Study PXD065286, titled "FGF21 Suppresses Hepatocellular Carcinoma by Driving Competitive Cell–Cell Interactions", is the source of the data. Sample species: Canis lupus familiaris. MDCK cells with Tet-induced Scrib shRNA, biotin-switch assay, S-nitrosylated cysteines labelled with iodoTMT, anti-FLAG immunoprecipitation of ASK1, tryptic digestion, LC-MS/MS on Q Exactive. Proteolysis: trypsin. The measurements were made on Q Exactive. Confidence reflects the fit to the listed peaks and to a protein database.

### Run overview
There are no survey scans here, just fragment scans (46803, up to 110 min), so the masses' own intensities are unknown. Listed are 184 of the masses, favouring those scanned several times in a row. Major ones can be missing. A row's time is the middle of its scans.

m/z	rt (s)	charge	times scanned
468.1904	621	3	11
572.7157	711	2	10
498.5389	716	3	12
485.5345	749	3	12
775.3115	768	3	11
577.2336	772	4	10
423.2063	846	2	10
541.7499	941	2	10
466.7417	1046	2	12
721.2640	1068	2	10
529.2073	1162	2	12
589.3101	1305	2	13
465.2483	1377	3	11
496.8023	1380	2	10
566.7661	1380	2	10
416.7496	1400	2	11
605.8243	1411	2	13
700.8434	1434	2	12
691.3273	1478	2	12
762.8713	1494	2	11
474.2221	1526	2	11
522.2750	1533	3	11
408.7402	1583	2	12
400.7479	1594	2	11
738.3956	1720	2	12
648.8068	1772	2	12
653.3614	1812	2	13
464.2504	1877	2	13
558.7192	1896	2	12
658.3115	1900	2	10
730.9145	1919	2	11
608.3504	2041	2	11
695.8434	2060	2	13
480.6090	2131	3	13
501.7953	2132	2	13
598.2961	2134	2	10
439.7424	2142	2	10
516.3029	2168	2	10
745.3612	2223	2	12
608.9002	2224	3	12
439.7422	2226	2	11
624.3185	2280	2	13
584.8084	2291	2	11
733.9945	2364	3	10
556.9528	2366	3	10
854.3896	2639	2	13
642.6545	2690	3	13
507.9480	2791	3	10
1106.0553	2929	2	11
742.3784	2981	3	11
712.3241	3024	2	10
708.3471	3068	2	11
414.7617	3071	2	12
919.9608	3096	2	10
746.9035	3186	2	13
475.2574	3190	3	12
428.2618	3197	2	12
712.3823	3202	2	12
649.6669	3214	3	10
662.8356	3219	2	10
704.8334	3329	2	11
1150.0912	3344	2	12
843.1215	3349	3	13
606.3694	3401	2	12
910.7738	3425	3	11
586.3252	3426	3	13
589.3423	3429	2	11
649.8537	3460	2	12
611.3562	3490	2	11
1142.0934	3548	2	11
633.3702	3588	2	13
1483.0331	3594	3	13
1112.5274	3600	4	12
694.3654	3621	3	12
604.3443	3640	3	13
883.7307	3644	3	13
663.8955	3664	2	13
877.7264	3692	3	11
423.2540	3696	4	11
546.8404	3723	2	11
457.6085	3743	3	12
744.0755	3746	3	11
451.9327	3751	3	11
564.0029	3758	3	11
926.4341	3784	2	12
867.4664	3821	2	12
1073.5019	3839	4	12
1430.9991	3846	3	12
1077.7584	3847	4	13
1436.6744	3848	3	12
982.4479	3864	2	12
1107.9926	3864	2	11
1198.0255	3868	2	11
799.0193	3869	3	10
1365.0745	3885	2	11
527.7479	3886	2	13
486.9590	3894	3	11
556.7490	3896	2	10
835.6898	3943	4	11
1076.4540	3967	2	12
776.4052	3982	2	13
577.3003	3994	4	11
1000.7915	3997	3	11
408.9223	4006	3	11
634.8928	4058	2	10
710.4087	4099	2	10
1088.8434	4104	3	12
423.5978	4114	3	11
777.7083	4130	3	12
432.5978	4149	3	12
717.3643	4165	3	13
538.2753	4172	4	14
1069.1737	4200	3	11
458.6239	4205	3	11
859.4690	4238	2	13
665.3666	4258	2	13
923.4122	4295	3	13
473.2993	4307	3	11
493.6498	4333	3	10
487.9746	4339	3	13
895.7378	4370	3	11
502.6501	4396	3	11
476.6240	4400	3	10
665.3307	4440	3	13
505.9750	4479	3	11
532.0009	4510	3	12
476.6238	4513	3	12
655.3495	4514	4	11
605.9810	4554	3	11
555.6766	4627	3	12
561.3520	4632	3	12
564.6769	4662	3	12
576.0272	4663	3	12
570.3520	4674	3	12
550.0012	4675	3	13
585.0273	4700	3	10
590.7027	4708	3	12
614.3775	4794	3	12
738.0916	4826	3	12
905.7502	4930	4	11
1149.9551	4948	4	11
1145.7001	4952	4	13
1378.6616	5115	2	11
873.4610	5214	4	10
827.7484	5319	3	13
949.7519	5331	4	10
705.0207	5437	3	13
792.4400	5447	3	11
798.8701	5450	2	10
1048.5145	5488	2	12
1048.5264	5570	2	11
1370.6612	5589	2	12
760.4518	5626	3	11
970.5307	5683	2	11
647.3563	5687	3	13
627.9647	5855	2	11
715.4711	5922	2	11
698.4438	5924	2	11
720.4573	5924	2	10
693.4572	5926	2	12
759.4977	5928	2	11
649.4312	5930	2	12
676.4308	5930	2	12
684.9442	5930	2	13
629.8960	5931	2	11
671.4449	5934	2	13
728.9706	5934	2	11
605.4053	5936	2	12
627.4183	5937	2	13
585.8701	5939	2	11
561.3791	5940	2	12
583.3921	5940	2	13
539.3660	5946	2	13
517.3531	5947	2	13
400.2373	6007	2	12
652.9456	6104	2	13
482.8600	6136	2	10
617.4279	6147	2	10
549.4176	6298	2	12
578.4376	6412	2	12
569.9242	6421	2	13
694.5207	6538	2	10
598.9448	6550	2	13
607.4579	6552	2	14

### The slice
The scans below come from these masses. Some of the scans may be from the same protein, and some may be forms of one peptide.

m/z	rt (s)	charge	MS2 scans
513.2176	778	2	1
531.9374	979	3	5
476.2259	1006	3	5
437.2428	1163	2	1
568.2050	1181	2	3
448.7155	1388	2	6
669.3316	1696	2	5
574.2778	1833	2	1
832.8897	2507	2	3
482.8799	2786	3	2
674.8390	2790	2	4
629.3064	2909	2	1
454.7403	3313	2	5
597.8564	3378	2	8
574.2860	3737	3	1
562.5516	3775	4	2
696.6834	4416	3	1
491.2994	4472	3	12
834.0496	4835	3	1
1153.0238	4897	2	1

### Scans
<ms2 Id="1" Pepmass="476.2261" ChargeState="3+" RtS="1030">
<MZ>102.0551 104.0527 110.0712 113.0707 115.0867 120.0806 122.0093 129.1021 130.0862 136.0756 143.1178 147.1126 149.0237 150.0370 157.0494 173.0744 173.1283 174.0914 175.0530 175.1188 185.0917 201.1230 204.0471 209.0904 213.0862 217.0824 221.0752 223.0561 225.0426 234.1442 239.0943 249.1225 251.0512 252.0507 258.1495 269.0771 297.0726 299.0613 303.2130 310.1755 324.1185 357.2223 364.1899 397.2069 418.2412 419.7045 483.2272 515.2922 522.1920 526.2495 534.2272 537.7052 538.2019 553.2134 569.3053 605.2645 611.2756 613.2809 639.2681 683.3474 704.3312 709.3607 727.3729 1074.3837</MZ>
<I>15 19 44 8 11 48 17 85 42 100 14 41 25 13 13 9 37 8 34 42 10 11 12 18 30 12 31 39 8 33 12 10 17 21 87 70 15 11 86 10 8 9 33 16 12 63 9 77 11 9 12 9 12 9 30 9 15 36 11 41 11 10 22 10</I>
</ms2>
Proposed peptides:
1) SIRPDNMSEYSK | 99%
From: histone deacetylase (A0A8C0YUW6)
Peak annotations:
imm. E: 102.0551
imm. M: 104.0527
y(1)-H2O: 129.1021
y(1)-NH3: 130.0862
imm. Y: 136.0756
y(1): 147.1126
a(2): 173.1283
b(2): 201.1230
y(2): 234.1442
b(3): 357.2223
y(3): 397.2069
internal RPDN: 483.2272
y(4): 526.2495
b(5): 569.3053
y(10)-NH3++: 605.2645
y(5): 613.2809
b(6): 683.3474

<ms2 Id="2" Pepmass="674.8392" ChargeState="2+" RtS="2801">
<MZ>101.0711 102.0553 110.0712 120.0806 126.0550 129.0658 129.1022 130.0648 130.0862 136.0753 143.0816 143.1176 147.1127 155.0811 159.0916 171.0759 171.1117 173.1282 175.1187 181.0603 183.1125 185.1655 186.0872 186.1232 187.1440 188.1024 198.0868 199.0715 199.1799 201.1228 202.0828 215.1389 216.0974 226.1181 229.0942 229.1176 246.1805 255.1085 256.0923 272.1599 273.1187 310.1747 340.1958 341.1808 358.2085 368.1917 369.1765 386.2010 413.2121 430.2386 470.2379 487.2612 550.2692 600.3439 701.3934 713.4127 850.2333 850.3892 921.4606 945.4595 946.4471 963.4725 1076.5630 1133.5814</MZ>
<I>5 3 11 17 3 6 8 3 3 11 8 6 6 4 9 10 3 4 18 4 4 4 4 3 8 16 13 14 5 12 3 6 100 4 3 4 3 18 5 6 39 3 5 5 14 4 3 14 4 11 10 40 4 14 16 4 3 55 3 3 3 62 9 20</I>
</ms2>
Proposed peptides:
1) NTGIIC[+45.9877]TIGPASR | 90%
From: Pyruvate kinase (PKM, A0A8C0YZD9)
Peak annotations:
internal GI-CO: 143.1176
internal GP: 155.0811
internal GI: 171.1117
y(1): 175.1187
internal TI-CO: 187.1440
a(2): 188.1024
b(2)-H2O: 198.0868
b(2)-NH3: 199.0715
internal TI: 215.1389
b(2): 216.0974
internal GPA: 226.1181
b(3)-H2O: 255.1085
b(3)-NH3: 256.0923
internal TGI: 272.1599
b(3): 273.1187
a(4): 358.2085
b(4)-H2O: 368.1917
b(4)-NH3: 369.1765
b(4): 386.2010
y(4)-NH3: 413.2121
y(4): 430.2386
y(5)-NH3: 470.2379
y(5): 487.2612
y(6): 600.3439
y(7): 701.3934
y(8): 850.3892
y(9)-H2O: 945.4595
y(9)-NH3: 946.4471
y(9): 963.4725
y(10): 1076.5630
y(11): 1133.5814

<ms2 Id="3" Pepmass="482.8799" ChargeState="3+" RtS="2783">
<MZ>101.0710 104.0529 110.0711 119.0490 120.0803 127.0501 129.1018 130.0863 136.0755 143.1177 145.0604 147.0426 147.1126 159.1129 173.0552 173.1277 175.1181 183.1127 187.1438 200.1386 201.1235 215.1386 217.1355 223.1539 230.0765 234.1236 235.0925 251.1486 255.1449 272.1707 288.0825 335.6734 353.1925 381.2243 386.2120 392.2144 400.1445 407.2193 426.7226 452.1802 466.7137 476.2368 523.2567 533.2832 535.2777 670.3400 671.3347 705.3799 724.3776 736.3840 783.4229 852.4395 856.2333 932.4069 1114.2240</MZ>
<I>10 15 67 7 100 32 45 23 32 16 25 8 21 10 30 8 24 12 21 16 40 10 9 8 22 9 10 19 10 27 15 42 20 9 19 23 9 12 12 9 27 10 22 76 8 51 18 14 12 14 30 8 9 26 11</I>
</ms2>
Proposed peptides:
1) DGDNLC[+45.9877]LHFNPR | 90%
From: Galectin (LGALS1, A0A8P0SV03)
Peak annotations:
imm. H: 110.0711
imm. F: 120.0803
a(2): 145.0604
b(2): 173.0552
y(1): 175.1181
internal LH-CO: 223.1539
internal DN: 230.0765
internal LH: 251.1486
y(2)-NH3: 255.1449
y(2): 272.1707
b(3): 288.0825
y(5)++: 335.6734
y(3): 386.2120
y(6)++: 392.2144
internal C[+45.9877]LH: 400.1445
y(7)++: 466.7137
y(8)++: 523.2567
y(4): 533.2832
y(5): 670.3400
y(6): 783.4229

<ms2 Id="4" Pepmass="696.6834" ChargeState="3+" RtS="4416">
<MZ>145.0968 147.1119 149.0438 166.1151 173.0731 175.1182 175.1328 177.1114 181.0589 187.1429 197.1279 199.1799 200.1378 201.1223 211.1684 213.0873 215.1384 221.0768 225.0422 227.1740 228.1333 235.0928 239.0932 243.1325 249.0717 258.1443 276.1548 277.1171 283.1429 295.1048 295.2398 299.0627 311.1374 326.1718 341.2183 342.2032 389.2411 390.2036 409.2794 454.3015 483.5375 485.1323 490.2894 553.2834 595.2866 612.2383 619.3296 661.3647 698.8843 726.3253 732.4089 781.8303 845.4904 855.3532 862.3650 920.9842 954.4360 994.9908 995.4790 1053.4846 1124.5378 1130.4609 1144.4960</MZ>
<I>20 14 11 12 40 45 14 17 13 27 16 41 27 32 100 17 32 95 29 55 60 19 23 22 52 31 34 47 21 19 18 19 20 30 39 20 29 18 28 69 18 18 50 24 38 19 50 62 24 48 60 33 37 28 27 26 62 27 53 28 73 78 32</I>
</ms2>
Proposed peptides:
1) VC[+45.9877]INSEHSVDILLETLEK | 90%
From: Copper transport protein ATOX1 (ATOX1, Q9TT99)
Peak annotations:
y(1): 147.1119
a(2): 221.0768
b(2): 249.0717
y(2)-H2O: 258.1443
y(2): 276.1548
internal DIL: 342.2032
y(3): 389.2411
y(4): 490.2894
y(5): 619.3296
y(12)++: 698.8843
y(6): 732.4089
y(7): 845.4904
y(17)++: 994.9908
b(10): 1130.4609

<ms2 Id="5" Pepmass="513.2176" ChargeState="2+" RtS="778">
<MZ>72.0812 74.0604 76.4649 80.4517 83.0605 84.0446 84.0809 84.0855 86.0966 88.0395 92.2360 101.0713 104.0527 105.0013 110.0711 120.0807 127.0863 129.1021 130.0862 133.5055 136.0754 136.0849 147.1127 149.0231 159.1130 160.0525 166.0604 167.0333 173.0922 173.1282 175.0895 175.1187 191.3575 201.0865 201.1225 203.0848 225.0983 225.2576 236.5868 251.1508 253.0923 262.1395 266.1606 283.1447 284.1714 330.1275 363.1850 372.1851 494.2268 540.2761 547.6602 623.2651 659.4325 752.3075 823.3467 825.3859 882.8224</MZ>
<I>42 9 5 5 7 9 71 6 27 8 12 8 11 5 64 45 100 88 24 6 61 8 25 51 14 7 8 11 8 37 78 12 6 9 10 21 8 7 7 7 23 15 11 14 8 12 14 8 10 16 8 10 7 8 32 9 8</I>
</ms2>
Proposed peptides:
1) AMAEEMSEK | 99%
From: Caveolin-1 (CAV1, P33724)
Peak annotations:
imm. E-H2O: 84.0446
imm. K-NH3: 84.0809
imm. M: 104.0527
y(1)-H2O: 129.1021
y(1)-NH3: 130.0862
y(1): 147.1127
a(2): 175.0895
b(2): 203.0848
internal AEE: 330.1275
y(3): 363.1850
y(4): 494.2268
y(5): 623.2651
y(6): 752.3075
y(7): 823.3467

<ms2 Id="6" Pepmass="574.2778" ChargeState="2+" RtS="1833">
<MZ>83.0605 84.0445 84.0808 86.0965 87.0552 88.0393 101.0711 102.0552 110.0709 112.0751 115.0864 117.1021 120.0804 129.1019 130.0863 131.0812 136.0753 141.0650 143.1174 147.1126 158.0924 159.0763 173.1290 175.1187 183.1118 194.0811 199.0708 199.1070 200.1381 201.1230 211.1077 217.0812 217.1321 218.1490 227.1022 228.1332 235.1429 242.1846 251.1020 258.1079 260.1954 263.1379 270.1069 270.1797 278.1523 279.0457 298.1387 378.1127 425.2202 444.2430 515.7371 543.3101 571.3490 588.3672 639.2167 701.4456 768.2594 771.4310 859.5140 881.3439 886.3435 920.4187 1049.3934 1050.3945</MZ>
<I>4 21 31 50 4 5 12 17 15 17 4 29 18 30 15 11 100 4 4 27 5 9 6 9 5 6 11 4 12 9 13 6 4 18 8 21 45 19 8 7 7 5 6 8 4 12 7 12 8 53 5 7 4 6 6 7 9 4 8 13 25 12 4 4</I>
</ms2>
Proposed peptides:
1) VQC[+45.9877]EVVPEAK | 90%
From: Galectin (LGALS1, A0A8P0SV03)
Peak annotations:
imm. E-H2O: 84.0445
imm. K-NH3: 84.0808
imm. Q: 101.0711
imm. E: 102.0552
y(1)-H2O: 129.1019
y(1)-NH3: 130.0863
y(1): 147.1126
a(2): 200.1381
y(2)-NH3: 201.1230
b(2)-NH3: 211.1077
y(2): 218.1490
b(2): 228.1332
internal PEA: 298.1387
internal C[+45.9877]EV: 378.1127
y(4): 444.2430
y(9)-H2O++: 515.7371
y(5): 543.3101
y(8): 920.4187

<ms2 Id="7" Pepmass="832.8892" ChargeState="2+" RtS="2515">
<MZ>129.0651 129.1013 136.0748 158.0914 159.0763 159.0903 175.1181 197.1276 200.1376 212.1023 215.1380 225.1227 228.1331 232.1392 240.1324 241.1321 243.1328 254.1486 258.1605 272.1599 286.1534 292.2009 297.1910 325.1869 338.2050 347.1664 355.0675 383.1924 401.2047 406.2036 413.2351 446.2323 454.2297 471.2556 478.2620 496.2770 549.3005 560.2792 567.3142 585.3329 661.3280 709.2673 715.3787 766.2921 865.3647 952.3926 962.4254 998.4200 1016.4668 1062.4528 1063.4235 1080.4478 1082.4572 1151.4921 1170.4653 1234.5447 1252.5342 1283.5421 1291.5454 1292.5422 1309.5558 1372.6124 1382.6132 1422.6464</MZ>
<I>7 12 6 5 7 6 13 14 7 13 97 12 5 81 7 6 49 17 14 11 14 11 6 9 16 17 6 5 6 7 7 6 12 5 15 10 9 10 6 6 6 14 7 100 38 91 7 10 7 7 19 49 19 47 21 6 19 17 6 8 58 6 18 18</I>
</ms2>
Proposed peptides:
1) EILGTAQSVGC[+45.9877]NVDGR | 90%
From: Large ribosomal subunit protein uL11 (RPL12, E2RR58)
Peak annotations:
y(1)-NH3: 158.0914
internal GT: 159.0763
y(1): 175.1181
a(2): 215.1380
b(2)-H2O: 225.1227
y(2): 232.1392
b(2): 243.1328
internal LGT-H2O: 254.1486
internal LGT: 272.1599
b(3)-H2O: 338.2050
y(3): 347.1664
b(4): 413.2351
y(4): 446.2323
b(5)-H2O: 496.2770
y(5): 560.2792
b(6)-H2O: 567.3142
y(6): 709.2673
y(7): 766.2921
y(8): 865.3647
y(9): 952.3926
y(10)-H2O: 1062.4528
y(10)-NH3: 1063.4235
y(10): 1080.4478
y(11): 1151.4921
y(12)-H2O: 1234.5447
y(12): 1252.5342
y(13)-H2O: 1291.5454
y(13)-NH3: 1292.5422
y(13): 1309.5558
y(14): 1422.6464

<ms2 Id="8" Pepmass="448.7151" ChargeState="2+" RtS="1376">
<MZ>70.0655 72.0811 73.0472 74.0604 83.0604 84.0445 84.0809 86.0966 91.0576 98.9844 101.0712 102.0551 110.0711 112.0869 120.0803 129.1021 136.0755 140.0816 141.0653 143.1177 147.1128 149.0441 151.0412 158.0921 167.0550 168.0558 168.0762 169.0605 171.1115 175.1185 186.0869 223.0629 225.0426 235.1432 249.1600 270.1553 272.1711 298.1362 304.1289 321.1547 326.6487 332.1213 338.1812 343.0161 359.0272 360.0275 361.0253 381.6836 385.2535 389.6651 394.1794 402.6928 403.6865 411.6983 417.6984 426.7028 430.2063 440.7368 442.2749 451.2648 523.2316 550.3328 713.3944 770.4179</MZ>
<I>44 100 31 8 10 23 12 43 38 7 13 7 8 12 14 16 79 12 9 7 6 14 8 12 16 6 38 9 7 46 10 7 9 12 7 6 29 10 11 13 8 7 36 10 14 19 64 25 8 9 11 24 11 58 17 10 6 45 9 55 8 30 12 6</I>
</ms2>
Proposed peptides: unknown

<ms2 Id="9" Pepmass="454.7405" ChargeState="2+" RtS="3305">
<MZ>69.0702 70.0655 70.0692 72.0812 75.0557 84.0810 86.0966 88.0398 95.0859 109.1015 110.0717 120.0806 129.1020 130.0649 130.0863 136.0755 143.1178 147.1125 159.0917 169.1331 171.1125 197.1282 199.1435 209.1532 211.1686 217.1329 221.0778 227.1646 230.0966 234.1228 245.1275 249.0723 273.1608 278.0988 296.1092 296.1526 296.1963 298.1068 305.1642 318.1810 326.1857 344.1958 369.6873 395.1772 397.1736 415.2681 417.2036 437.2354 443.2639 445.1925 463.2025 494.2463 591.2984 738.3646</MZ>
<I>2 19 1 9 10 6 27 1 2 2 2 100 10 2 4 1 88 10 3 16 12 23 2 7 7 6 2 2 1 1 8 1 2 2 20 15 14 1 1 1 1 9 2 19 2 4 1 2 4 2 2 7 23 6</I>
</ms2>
Proposed peptides:
1) GIFPVVC[+45.9877]K | 90%
From: Pyruvate kinase (PKM, A0A8C0YZD9)
Peak annotations:
imm. P: 70.0655
imm. V: 72.0812
imm. K-NH3: 84.0810
imm. L/I: 86.0966
imm. F: 120.0806
y(1)-H2O: 129.1020
y(1)-NH3: 130.0863
a(2): 143.1178
y(1): 147.1125
internal PV-CO: 169.1331
b(2): 171.1125
internal PV: 197.1282
internal VV: 199.1435
internal FP-CO: 217.1329
internal VC[+45.9877]-CO: 221.0778
internal FP: 245.1275
internal VC[+45.9877]: 249.0723
y(2)-H2O: 278.0988
y(2): 296.1092
y(5)++: 296.1526
internal PVV: 296.1963
b(3): 318.1810
internal FPV: 344.1958
y(6)++: 369.6873
y(3): 395.1772
internal FPVV: 443.2639
internal PVVC[+45.9877]: 445.1925
y(4): 494.2463
y(5): 591.2984
y(6): 738.3646

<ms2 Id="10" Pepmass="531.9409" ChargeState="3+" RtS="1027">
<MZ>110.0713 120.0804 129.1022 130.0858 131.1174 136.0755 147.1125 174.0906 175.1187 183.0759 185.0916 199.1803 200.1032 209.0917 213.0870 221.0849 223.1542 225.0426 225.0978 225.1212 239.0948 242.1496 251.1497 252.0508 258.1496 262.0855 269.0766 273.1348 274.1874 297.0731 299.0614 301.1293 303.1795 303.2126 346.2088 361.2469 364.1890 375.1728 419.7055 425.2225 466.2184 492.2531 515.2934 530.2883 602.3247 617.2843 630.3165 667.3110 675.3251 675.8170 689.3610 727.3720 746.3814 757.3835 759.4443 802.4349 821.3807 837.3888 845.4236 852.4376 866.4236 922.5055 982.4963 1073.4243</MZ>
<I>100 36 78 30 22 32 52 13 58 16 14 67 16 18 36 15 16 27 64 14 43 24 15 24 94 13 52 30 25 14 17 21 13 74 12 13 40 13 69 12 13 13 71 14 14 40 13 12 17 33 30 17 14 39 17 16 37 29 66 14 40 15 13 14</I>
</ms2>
Proposed peptides: not identified

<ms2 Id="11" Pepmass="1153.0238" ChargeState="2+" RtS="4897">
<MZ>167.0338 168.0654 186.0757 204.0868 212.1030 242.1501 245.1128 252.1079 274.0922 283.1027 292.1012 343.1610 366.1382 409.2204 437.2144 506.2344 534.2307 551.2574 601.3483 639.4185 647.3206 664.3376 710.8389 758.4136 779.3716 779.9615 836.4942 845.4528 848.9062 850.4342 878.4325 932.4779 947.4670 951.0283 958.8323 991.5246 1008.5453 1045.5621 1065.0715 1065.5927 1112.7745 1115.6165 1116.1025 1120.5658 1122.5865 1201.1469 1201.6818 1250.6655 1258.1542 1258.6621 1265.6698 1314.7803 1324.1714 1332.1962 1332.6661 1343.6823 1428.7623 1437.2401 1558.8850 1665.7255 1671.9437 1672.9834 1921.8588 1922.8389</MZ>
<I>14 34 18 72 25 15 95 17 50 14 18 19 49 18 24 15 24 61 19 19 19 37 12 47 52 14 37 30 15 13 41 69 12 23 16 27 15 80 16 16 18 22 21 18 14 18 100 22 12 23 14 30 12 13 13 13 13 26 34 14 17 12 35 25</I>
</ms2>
Proposed peptides: unidentified

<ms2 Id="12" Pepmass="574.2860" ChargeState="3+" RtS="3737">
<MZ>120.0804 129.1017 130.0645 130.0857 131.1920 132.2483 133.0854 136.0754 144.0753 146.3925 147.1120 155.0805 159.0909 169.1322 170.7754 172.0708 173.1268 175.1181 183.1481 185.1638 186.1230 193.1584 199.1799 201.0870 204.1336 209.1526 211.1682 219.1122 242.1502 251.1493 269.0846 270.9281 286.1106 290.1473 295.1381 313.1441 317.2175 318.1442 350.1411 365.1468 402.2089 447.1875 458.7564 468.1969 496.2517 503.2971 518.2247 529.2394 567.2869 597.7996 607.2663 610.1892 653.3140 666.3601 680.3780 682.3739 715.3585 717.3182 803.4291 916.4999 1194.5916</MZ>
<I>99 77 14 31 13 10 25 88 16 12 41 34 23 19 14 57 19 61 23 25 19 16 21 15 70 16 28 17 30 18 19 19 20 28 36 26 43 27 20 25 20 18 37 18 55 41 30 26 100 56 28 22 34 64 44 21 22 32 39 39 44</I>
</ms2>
Proposed peptides:
1) NGNLQYDLHYWLGK | 99%
From: Gelsolin (GSN, A0A8I3P0N3)
Peak annotations:
y(1)-H2O: 129.1017
y(1)-NH3: 130.0857
imm. Y: 136.0754
a(2): 144.0753
y(1): 147.1120
imm. W: 159.0909
b(2): 172.0708
y(2)-H2O: 186.1230
y(2): 204.1336
b(3)-NH3: 269.0846
b(3): 286.1106
y(3): 317.2175
y(6)++: 402.2089
y(7)++: 458.7564
y(4): 503.2971
internal YDLH: 529.2394
y(9)++: 597.7996
y(10)-NH3++: 653.3140
y(5): 666.3601
y(7): 916.4999
y(9): 1194.5916

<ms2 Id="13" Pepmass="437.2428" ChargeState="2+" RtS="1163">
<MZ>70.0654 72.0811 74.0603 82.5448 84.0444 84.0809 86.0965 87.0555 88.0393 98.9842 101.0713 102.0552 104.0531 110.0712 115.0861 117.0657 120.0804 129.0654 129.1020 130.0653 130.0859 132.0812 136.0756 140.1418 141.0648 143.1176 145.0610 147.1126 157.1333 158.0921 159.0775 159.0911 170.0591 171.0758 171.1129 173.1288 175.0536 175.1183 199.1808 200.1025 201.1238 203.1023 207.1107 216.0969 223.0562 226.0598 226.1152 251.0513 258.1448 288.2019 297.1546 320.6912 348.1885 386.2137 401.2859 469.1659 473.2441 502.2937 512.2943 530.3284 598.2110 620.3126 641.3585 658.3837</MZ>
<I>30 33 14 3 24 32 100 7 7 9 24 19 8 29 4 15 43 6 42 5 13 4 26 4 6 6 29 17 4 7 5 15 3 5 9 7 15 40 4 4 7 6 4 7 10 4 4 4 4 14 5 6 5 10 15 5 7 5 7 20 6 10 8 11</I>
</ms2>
Proposed peptides:
1) SGAQELLR | 99%
From: Gelsolin (GSN, A0A8I3P0N3)
Peak annotations:
imm. E-H2O: 84.0444
imm. L/I: 86.0965
imm. Q: 101.0713
imm. E: 102.0552
a(2): 117.0657
b(2): 145.0610
y(1)-NH3: 158.0921
y(1): 175.1183
b(3): 216.0969
y(2): 288.2019
y(5)-H2O++: 320.6912
y(3): 401.2859
y(4): 530.3284
y(5)-NH3: 641.3585
y(5): 658.3837

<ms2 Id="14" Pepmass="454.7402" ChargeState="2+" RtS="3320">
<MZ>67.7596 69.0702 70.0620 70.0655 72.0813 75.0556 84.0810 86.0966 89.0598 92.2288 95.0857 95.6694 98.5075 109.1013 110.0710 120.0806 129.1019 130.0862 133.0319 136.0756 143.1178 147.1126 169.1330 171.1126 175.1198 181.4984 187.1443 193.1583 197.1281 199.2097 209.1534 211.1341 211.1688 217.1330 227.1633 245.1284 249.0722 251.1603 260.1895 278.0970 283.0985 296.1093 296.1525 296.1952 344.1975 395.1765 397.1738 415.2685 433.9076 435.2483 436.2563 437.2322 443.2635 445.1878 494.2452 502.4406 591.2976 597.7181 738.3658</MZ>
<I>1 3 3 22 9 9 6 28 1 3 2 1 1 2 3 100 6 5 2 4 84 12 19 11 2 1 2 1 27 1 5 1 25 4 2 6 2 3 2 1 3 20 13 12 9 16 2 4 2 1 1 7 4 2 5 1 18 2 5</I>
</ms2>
Same precursor as scan 9 and at about the same time. The peaks in common include that scan's b(2), y(1), y(2), y(3), y(4), y(5), y(5)++ and y(6).
Proposed peptides:
1) GIFPVVC[+45.9877]K | 90%
From: Pyruvate kinase (PKM, A0A8C0YZD9)
Peak annotations:
imm. P: 70.0655
imm. V: 72.0813
imm. K-NH3: 84.0810
imm. L/I: 86.0966
imm. F: 120.0806
y(1)-H2O: 129.1019
y(1)-NH3: 130.0862
a(2): 143.1178
y(1): 147.1126
internal PV-CO: 169.1330
b(2): 171.1126
internal PV: 197.1281
internal FP-CO: 217.1330
internal FP: 245.1284
internal VC[+45.9877]: 249.0722
y(2)-H2O: 278.0970
y(2): 296.1093
y(5)++: 296.1525
internal PVV: 296.1952
internal FPV: 344.1975
y(3): 395.1765
internal FPVV: 443.2635
y(4): 494.2452
y(5): 591.2976
y(6): 738.3658

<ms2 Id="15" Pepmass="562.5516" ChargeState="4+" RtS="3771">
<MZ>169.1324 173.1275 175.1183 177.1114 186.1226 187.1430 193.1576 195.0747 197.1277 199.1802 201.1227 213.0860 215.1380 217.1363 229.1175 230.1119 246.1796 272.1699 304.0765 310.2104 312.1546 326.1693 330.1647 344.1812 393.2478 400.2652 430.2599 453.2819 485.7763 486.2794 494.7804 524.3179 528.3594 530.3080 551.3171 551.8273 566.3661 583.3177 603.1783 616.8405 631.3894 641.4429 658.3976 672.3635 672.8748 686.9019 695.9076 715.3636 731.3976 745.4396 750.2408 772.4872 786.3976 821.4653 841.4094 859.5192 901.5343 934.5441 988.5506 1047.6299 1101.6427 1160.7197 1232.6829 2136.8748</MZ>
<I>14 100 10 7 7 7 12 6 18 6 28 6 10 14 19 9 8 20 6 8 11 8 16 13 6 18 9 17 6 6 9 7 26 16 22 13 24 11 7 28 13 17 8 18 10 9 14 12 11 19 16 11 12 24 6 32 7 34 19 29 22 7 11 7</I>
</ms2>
Proposed peptides:
1) AGKPVIC[+45.9877]ATQMLESMIKKPR | 90%
From: Pyruvate kinase (PKM, A0A8C0YZD9)
Peak annotations:
y(1): 175.1183
y(2): 272.1699
internal PVI: 310.2104
internal LES-H2O: 312.1546
internal LES: 330.1647
y(3): 400.2652
y(7)++: 430.2599
b(5): 453.2819
y(8)-H2O++: 485.7763
y(8)-NH3++: 486.2794
y(8)++: 494.7804
y(4): 528.3594
y(9)++: 551.3171
b(6): 566.3661
y(10)++: 616.8405
y(5): 641.4429
y(11)-NH3++: 672.3635
b(7): 715.3636
y(12)++: 731.3976
y(6): 772.4872
b(8): 786.3976
y(14)++: 841.4094
y(7): 859.5192
y(8): 988.5506
y(9): 1101.6427
y(10): 1232.6829

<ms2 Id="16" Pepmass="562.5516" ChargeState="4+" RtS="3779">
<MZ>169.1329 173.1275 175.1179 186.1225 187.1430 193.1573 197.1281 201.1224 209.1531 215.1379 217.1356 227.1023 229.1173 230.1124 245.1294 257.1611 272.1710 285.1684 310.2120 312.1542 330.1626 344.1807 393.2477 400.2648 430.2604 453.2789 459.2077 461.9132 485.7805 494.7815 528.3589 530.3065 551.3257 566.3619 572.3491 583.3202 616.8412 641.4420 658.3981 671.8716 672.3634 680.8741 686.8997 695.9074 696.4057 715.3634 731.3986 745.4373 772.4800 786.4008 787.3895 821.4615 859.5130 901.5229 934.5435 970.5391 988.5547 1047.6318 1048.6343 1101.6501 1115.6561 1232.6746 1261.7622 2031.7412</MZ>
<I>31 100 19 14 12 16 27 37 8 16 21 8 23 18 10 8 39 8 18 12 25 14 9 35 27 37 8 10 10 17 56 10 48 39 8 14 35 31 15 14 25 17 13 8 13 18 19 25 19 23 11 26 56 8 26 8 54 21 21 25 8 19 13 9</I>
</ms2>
Same precursor as scan 15 and at about the same time. The peaks in common include that scan's y(7)++, y(8), y(8)++, y(9), y(9)++, y(10), y(10)++ and y(12)++.
Proposed peptides:
1) AGKPVIC[+45.9877]ATQMLESMIKKPR | 90%
From: Pyruvate kinase (PKM, A0A8C0YZD9)
Peak annotations:
internal PV-CO: 169.1329
y(1): 175.1179
internal GK: 186.1225
internal PV: 197.1281
internal ML-CO: 217.1356
internal TQ: 230.1124
internal ML: 245.1294
b(3): 257.1611
y(2): 272.1710
internal PVI: 310.2120
internal LES-H2O: 312.1542
internal LES: 330.1626
y(3): 400.2648
y(7)++: 430.2604
b(5): 453.2789
internal PVIC[+45.9877]: 459.2077
y(8)-H2O++: 485.7805
y(8)++: 494.7815
y(4): 528.3589
y(9)++: 551.3257
b(6): 566.3619
y(10)++: 616.8412
y(5): 641.4420
y(11)-H2O++: 671.8716
y(11)-NH3++: 672.3634
y(11)++: 680.8741
b(7): 715.3634
y(12)++: 731.3986
y(6): 772.4800
b(8): 786.4008
y(7): 859.5130
y(8)-H2O: 970.5391
y(8): 988.5547
y(9): 1101.6501
y(10): 1232.6746

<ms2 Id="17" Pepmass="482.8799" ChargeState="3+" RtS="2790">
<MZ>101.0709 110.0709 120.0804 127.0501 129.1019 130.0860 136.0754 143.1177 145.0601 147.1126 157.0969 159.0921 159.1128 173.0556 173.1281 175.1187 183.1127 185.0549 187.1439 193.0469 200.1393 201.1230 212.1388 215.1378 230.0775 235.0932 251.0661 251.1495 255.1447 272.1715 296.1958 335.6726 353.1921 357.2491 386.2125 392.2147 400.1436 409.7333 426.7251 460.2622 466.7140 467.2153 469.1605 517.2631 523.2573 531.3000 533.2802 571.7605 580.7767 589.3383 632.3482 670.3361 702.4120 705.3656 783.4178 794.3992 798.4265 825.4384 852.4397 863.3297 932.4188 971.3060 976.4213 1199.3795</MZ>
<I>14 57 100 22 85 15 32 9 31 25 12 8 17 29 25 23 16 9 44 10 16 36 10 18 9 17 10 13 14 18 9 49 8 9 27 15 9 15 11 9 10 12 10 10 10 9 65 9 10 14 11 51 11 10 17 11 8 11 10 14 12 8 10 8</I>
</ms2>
Same precursor as scan 3 and at about the same time. Recurring here: that scan's y(3), y(4), y(5), y(5)++, y(6), y(6)++, y(7)++ and y(8)++.
Proposed peptides:
1) DGDNLC[+45.9877]LHFNPR | 90%
From: Galectin (LGALS1, A0A8P0SV03)
Peak annotations:
imm. H: 110.0709
imm. F: 120.0804
a(2): 145.0601
b(2): 173.0556
y(1): 175.1187
internal DN: 230.0775
internal LH: 251.1495
y(2)-NH3: 255.1447
y(2): 272.1715
y(5)++: 335.6726
y(3): 386.2125
y(6)++: 392.2147
internal C[+45.9877]LH: 400.1436
y(7)++: 466.7140
y(8)++: 523.2573
y(4): 533.2802
y(9)-NH3++: 571.7605
y(5): 670.3361
y(6): 783.4178
y(7): 932.4188

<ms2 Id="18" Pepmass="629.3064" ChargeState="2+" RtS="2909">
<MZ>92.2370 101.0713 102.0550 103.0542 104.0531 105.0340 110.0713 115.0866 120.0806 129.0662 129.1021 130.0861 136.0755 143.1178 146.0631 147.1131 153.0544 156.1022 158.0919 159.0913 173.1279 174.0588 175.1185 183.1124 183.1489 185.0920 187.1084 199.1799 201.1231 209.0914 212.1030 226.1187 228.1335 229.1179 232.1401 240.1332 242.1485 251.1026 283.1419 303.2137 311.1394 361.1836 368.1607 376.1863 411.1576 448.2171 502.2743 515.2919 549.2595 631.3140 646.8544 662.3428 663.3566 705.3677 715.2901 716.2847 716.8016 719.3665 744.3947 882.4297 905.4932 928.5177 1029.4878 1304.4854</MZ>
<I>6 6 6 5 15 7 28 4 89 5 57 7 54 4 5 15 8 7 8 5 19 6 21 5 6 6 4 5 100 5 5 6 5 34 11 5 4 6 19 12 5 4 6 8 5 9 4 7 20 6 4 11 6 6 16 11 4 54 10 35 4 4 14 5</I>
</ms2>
Proposed peptides:
1) DIFYGLTSEGR | 99%
From: Cytochrome P450 4A37 (CYP4A37, A0A8I3P4E2)
Peak annotations:
imm. E: 102.0550
imm. F: 120.0806
imm. Y: 136.0755
y(1)-NH3: 158.0919
y(1): 175.1185
a(2): 201.1231
b(2): 229.1179
y(2): 232.1401
internal FY-CO: 283.1419
internal FY: 311.1394
y(3): 361.1836
internal FYG: 368.1607
b(3): 376.1863
y(4): 448.2171
y(5): 549.2595
y(6): 662.3428
y(7): 719.3665
y(8): 882.4297

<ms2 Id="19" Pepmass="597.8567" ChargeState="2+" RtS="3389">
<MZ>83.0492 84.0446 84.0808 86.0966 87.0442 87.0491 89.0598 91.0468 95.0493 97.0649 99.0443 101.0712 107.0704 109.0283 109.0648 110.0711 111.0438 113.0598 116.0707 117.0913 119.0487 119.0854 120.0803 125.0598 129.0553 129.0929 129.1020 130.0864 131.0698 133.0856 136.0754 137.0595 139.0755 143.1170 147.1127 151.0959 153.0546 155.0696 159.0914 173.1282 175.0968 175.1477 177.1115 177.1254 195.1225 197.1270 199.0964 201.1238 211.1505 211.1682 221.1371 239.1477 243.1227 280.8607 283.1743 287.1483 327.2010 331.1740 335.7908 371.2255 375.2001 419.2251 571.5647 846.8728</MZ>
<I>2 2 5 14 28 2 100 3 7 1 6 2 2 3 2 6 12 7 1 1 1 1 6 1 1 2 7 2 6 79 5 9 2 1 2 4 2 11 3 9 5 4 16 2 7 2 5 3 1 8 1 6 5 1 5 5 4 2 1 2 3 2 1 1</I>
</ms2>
Proposed peptides: no reliable match

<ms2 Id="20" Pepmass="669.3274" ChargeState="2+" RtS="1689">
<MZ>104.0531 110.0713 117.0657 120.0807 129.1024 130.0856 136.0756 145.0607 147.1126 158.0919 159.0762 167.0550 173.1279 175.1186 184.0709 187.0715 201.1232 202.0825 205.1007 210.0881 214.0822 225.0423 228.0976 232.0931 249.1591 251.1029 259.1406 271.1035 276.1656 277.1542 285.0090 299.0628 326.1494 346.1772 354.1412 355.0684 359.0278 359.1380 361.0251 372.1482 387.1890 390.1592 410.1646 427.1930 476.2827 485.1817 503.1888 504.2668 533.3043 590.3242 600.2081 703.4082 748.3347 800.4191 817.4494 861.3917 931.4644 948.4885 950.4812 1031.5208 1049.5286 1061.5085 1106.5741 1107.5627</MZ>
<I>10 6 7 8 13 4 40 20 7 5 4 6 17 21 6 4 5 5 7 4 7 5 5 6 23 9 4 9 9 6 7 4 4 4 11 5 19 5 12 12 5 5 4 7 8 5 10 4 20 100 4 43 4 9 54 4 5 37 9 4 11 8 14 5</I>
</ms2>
Proposed peptides:
1) SGSGTMNLGGSLTR | 99%
From: F-actin-capping protein subunit beta (A0A8C0RUE3)
Peak annotations:
imm. M: 104.0531
a(2): 117.0657
b(2): 145.0607
y(1)-NH3: 158.0919
internal GT: 159.0762
internal SL-CO: 173.1279
y(1): 175.1186
internal GSG-H2O: 184.0709
internal SL: 201.1232
internal GSG: 202.0825
b(3)-H2O: 214.0822
b(3): 232.0931
y(2)-NH3: 259.1406
b(4)-H2O: 271.1035
y(2): 276.1656
b(5)-H2O: 372.1482
b(5): 390.1592
y(4): 476.2827
b(6)-H2O: 503.1888
y(5): 533.3043
y(6): 590.3242
y(7): 703.4082
b(8): 748.3347
y(8)-NH3: 800.4191
y(8): 817.4494
y(9)-NH3: 931.4644
y(9): 948.4885
y(10)-H2O: 1031.5208
y(10): 1049.5286
y(11): 1106.5741

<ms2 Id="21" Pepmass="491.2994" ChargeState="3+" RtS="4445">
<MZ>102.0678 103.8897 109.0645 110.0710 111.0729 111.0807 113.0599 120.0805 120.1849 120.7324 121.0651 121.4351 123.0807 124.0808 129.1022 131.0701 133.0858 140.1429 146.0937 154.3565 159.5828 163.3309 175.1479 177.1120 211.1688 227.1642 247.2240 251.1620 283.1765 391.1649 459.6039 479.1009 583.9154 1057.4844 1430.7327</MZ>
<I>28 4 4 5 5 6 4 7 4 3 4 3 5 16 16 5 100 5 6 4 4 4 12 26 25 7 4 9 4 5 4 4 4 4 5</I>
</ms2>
Proposed peptides: no confident match

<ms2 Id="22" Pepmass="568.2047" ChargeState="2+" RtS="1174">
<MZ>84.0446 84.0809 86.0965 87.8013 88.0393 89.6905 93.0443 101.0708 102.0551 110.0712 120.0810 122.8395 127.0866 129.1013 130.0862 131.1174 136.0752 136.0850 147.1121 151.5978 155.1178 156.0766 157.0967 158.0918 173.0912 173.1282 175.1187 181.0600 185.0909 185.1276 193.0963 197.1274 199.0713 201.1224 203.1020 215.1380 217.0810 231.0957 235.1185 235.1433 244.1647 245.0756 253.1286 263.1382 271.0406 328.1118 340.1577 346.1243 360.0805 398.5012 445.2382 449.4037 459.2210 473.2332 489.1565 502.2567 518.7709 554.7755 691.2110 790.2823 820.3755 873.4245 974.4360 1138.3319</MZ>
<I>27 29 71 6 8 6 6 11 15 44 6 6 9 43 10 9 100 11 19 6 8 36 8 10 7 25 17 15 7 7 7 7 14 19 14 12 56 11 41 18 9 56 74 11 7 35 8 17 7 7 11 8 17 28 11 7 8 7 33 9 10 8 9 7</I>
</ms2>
Proposed peptides:
1) DETVSDC[+45.9877]SPH | 90%
From: F-actin-capping protein subunit beta (A0A8C0RUE3)
Peak annotations:
imm. E-H2O: 84.0446
a(1): 88.0393
imm. E: 102.0551
imm. H: 110.0712
y(1): 156.0766
a(2): 217.0810
y(2)-H2O: 235.1185
b(2): 245.0756
y(2): 253.1286
b(3)-H2O: 328.1118
y(3): 340.1577
b(3): 346.1243
y(4): 489.1565
y(6): 691.2110
y(7): 790.2823

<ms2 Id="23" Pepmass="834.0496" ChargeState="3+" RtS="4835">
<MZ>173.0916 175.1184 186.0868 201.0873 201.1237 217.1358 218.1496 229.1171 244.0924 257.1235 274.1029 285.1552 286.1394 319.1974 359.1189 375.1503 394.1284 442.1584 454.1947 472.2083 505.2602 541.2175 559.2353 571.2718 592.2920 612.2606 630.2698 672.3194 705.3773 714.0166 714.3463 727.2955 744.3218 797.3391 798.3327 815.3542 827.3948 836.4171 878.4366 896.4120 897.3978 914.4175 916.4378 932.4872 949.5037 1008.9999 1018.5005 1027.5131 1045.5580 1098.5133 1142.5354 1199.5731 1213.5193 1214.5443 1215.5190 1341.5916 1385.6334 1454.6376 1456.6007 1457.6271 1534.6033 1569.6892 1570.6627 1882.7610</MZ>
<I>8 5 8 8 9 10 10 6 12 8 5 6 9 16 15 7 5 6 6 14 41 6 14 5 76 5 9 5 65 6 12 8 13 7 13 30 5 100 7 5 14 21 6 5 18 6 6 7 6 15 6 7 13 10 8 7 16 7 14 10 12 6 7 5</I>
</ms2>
Proposed peptides:
1) AEGSDVANAVLDGADC[+45.9877]IM[+15.9949]LSGETAK with an M+1 precursor | 90%
From: Pyruvate kinase (PKM, A0A8C0YZD9)
Peak annotations:
a(2): 173.0916
internal AN: 186.0868
b(2): 201.0873
y(2)-NH3: 201.1237
y(2): 218.1496
internal LD: 229.1171
internal DGA: 244.0924
internal ANA: 257.1235
internal EGS: 274.1029
internal VAN: 285.1552
internal DVA: 286.1394
y(3): 319.1974
internal DGAD: 359.1189
internal SGET: 375.1503
b(5)-H2O: 442.1584
y(5): 505.2602
b(6)-H2O: 541.2175
b(6): 559.2353
y(6): 592.2920
b(7)-H2O: 612.2606
b(7): 630.2698
y(7): 705.3773
b(8)-NH3: 727.2955
b(8): 744.3218
b(9)-H2O: 797.3391
b(9)-NH3: 798.3327
b(9): 815.3542
b(10)-H2O: 896.4120
b(10)-NH3: 897.3978
b(10): 914.4175
b(11): 1027.5131
b(12): 1142.5354
b(13): 1199.5731
y(24)++: 1214.5443
b(15): 1385.6334
b(16): 1534.6033

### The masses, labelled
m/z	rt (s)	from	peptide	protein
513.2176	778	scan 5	AMAEEMSEK	CAV1
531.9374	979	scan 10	unassigned	-
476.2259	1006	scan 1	SIRPDNMSEYSK	histone deacetylase (A0A8C0YUW6)
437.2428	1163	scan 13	SGAQELLR	GSN
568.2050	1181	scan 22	DETVSDC[+45.9877]SPH	F-actin-capping protein subunit beta (A0A8C0RUE3)
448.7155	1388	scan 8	unassigned	-
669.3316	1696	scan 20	SGSGTMNLGGSLTR	F-actin-capping protein subunit beta (A0A8C0RUE3)
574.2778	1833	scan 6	VQC[+45.9877]EVVPEAK	LGALS1
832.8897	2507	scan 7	EILGTAQSVGC[+45.9877]NVDGR	RPL12
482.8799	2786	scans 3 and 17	DGDNLC[+45.9877]LHFNPR	LGALS1
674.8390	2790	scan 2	NTGIIC[+45.9877]TIGPASR	PKM
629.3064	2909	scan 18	DIFYGLTSEGR	CYP4A37
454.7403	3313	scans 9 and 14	GIFPVVC[+45.9877]K	PKM
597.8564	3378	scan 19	unassigned	-
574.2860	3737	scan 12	NGNLQYDLHYWLGK	GSN
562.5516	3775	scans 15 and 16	AGKPVIC[+45.9877]ATQMLESMIKKPR	PKM
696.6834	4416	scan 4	VC[+45.9877]INSEHSVDILLETLEK	ATOX1
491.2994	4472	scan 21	unassigned	-
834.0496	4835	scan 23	AEGSDVANAVLDGADC[+45.9877]IM[+15.9949]LSGETAK with an M+1 precursor	PKM
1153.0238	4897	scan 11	unassigned	-

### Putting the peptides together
- Scans 2, 9, 14, 15, 16 and 23: 4 peptides of Pyruvate kinase (PKM, A0A8C0YZD9). These scans cover residues 100-112, 376-395, 399-423 and 524-531 of its 587 residues.
- Scans 3, 6 and 17: 2 peptides of Galectin (LGALS1, A0A8P0SV03). These scans cover residues 81-90 and 99-110 of its 196 residues.
- Scans 12 and 13: 2 peptides of Gelsolin (GSN, A0A8I3P0N3). These scans cover residues 194-207 and 705-712 of its 871 residues.
- Scans 20 and 22: 2 peptides of F-actin-capping protein subunit beta (A0A8C0RUE3). These scans cover residues 230-243 and 248-257 of its 320 residues.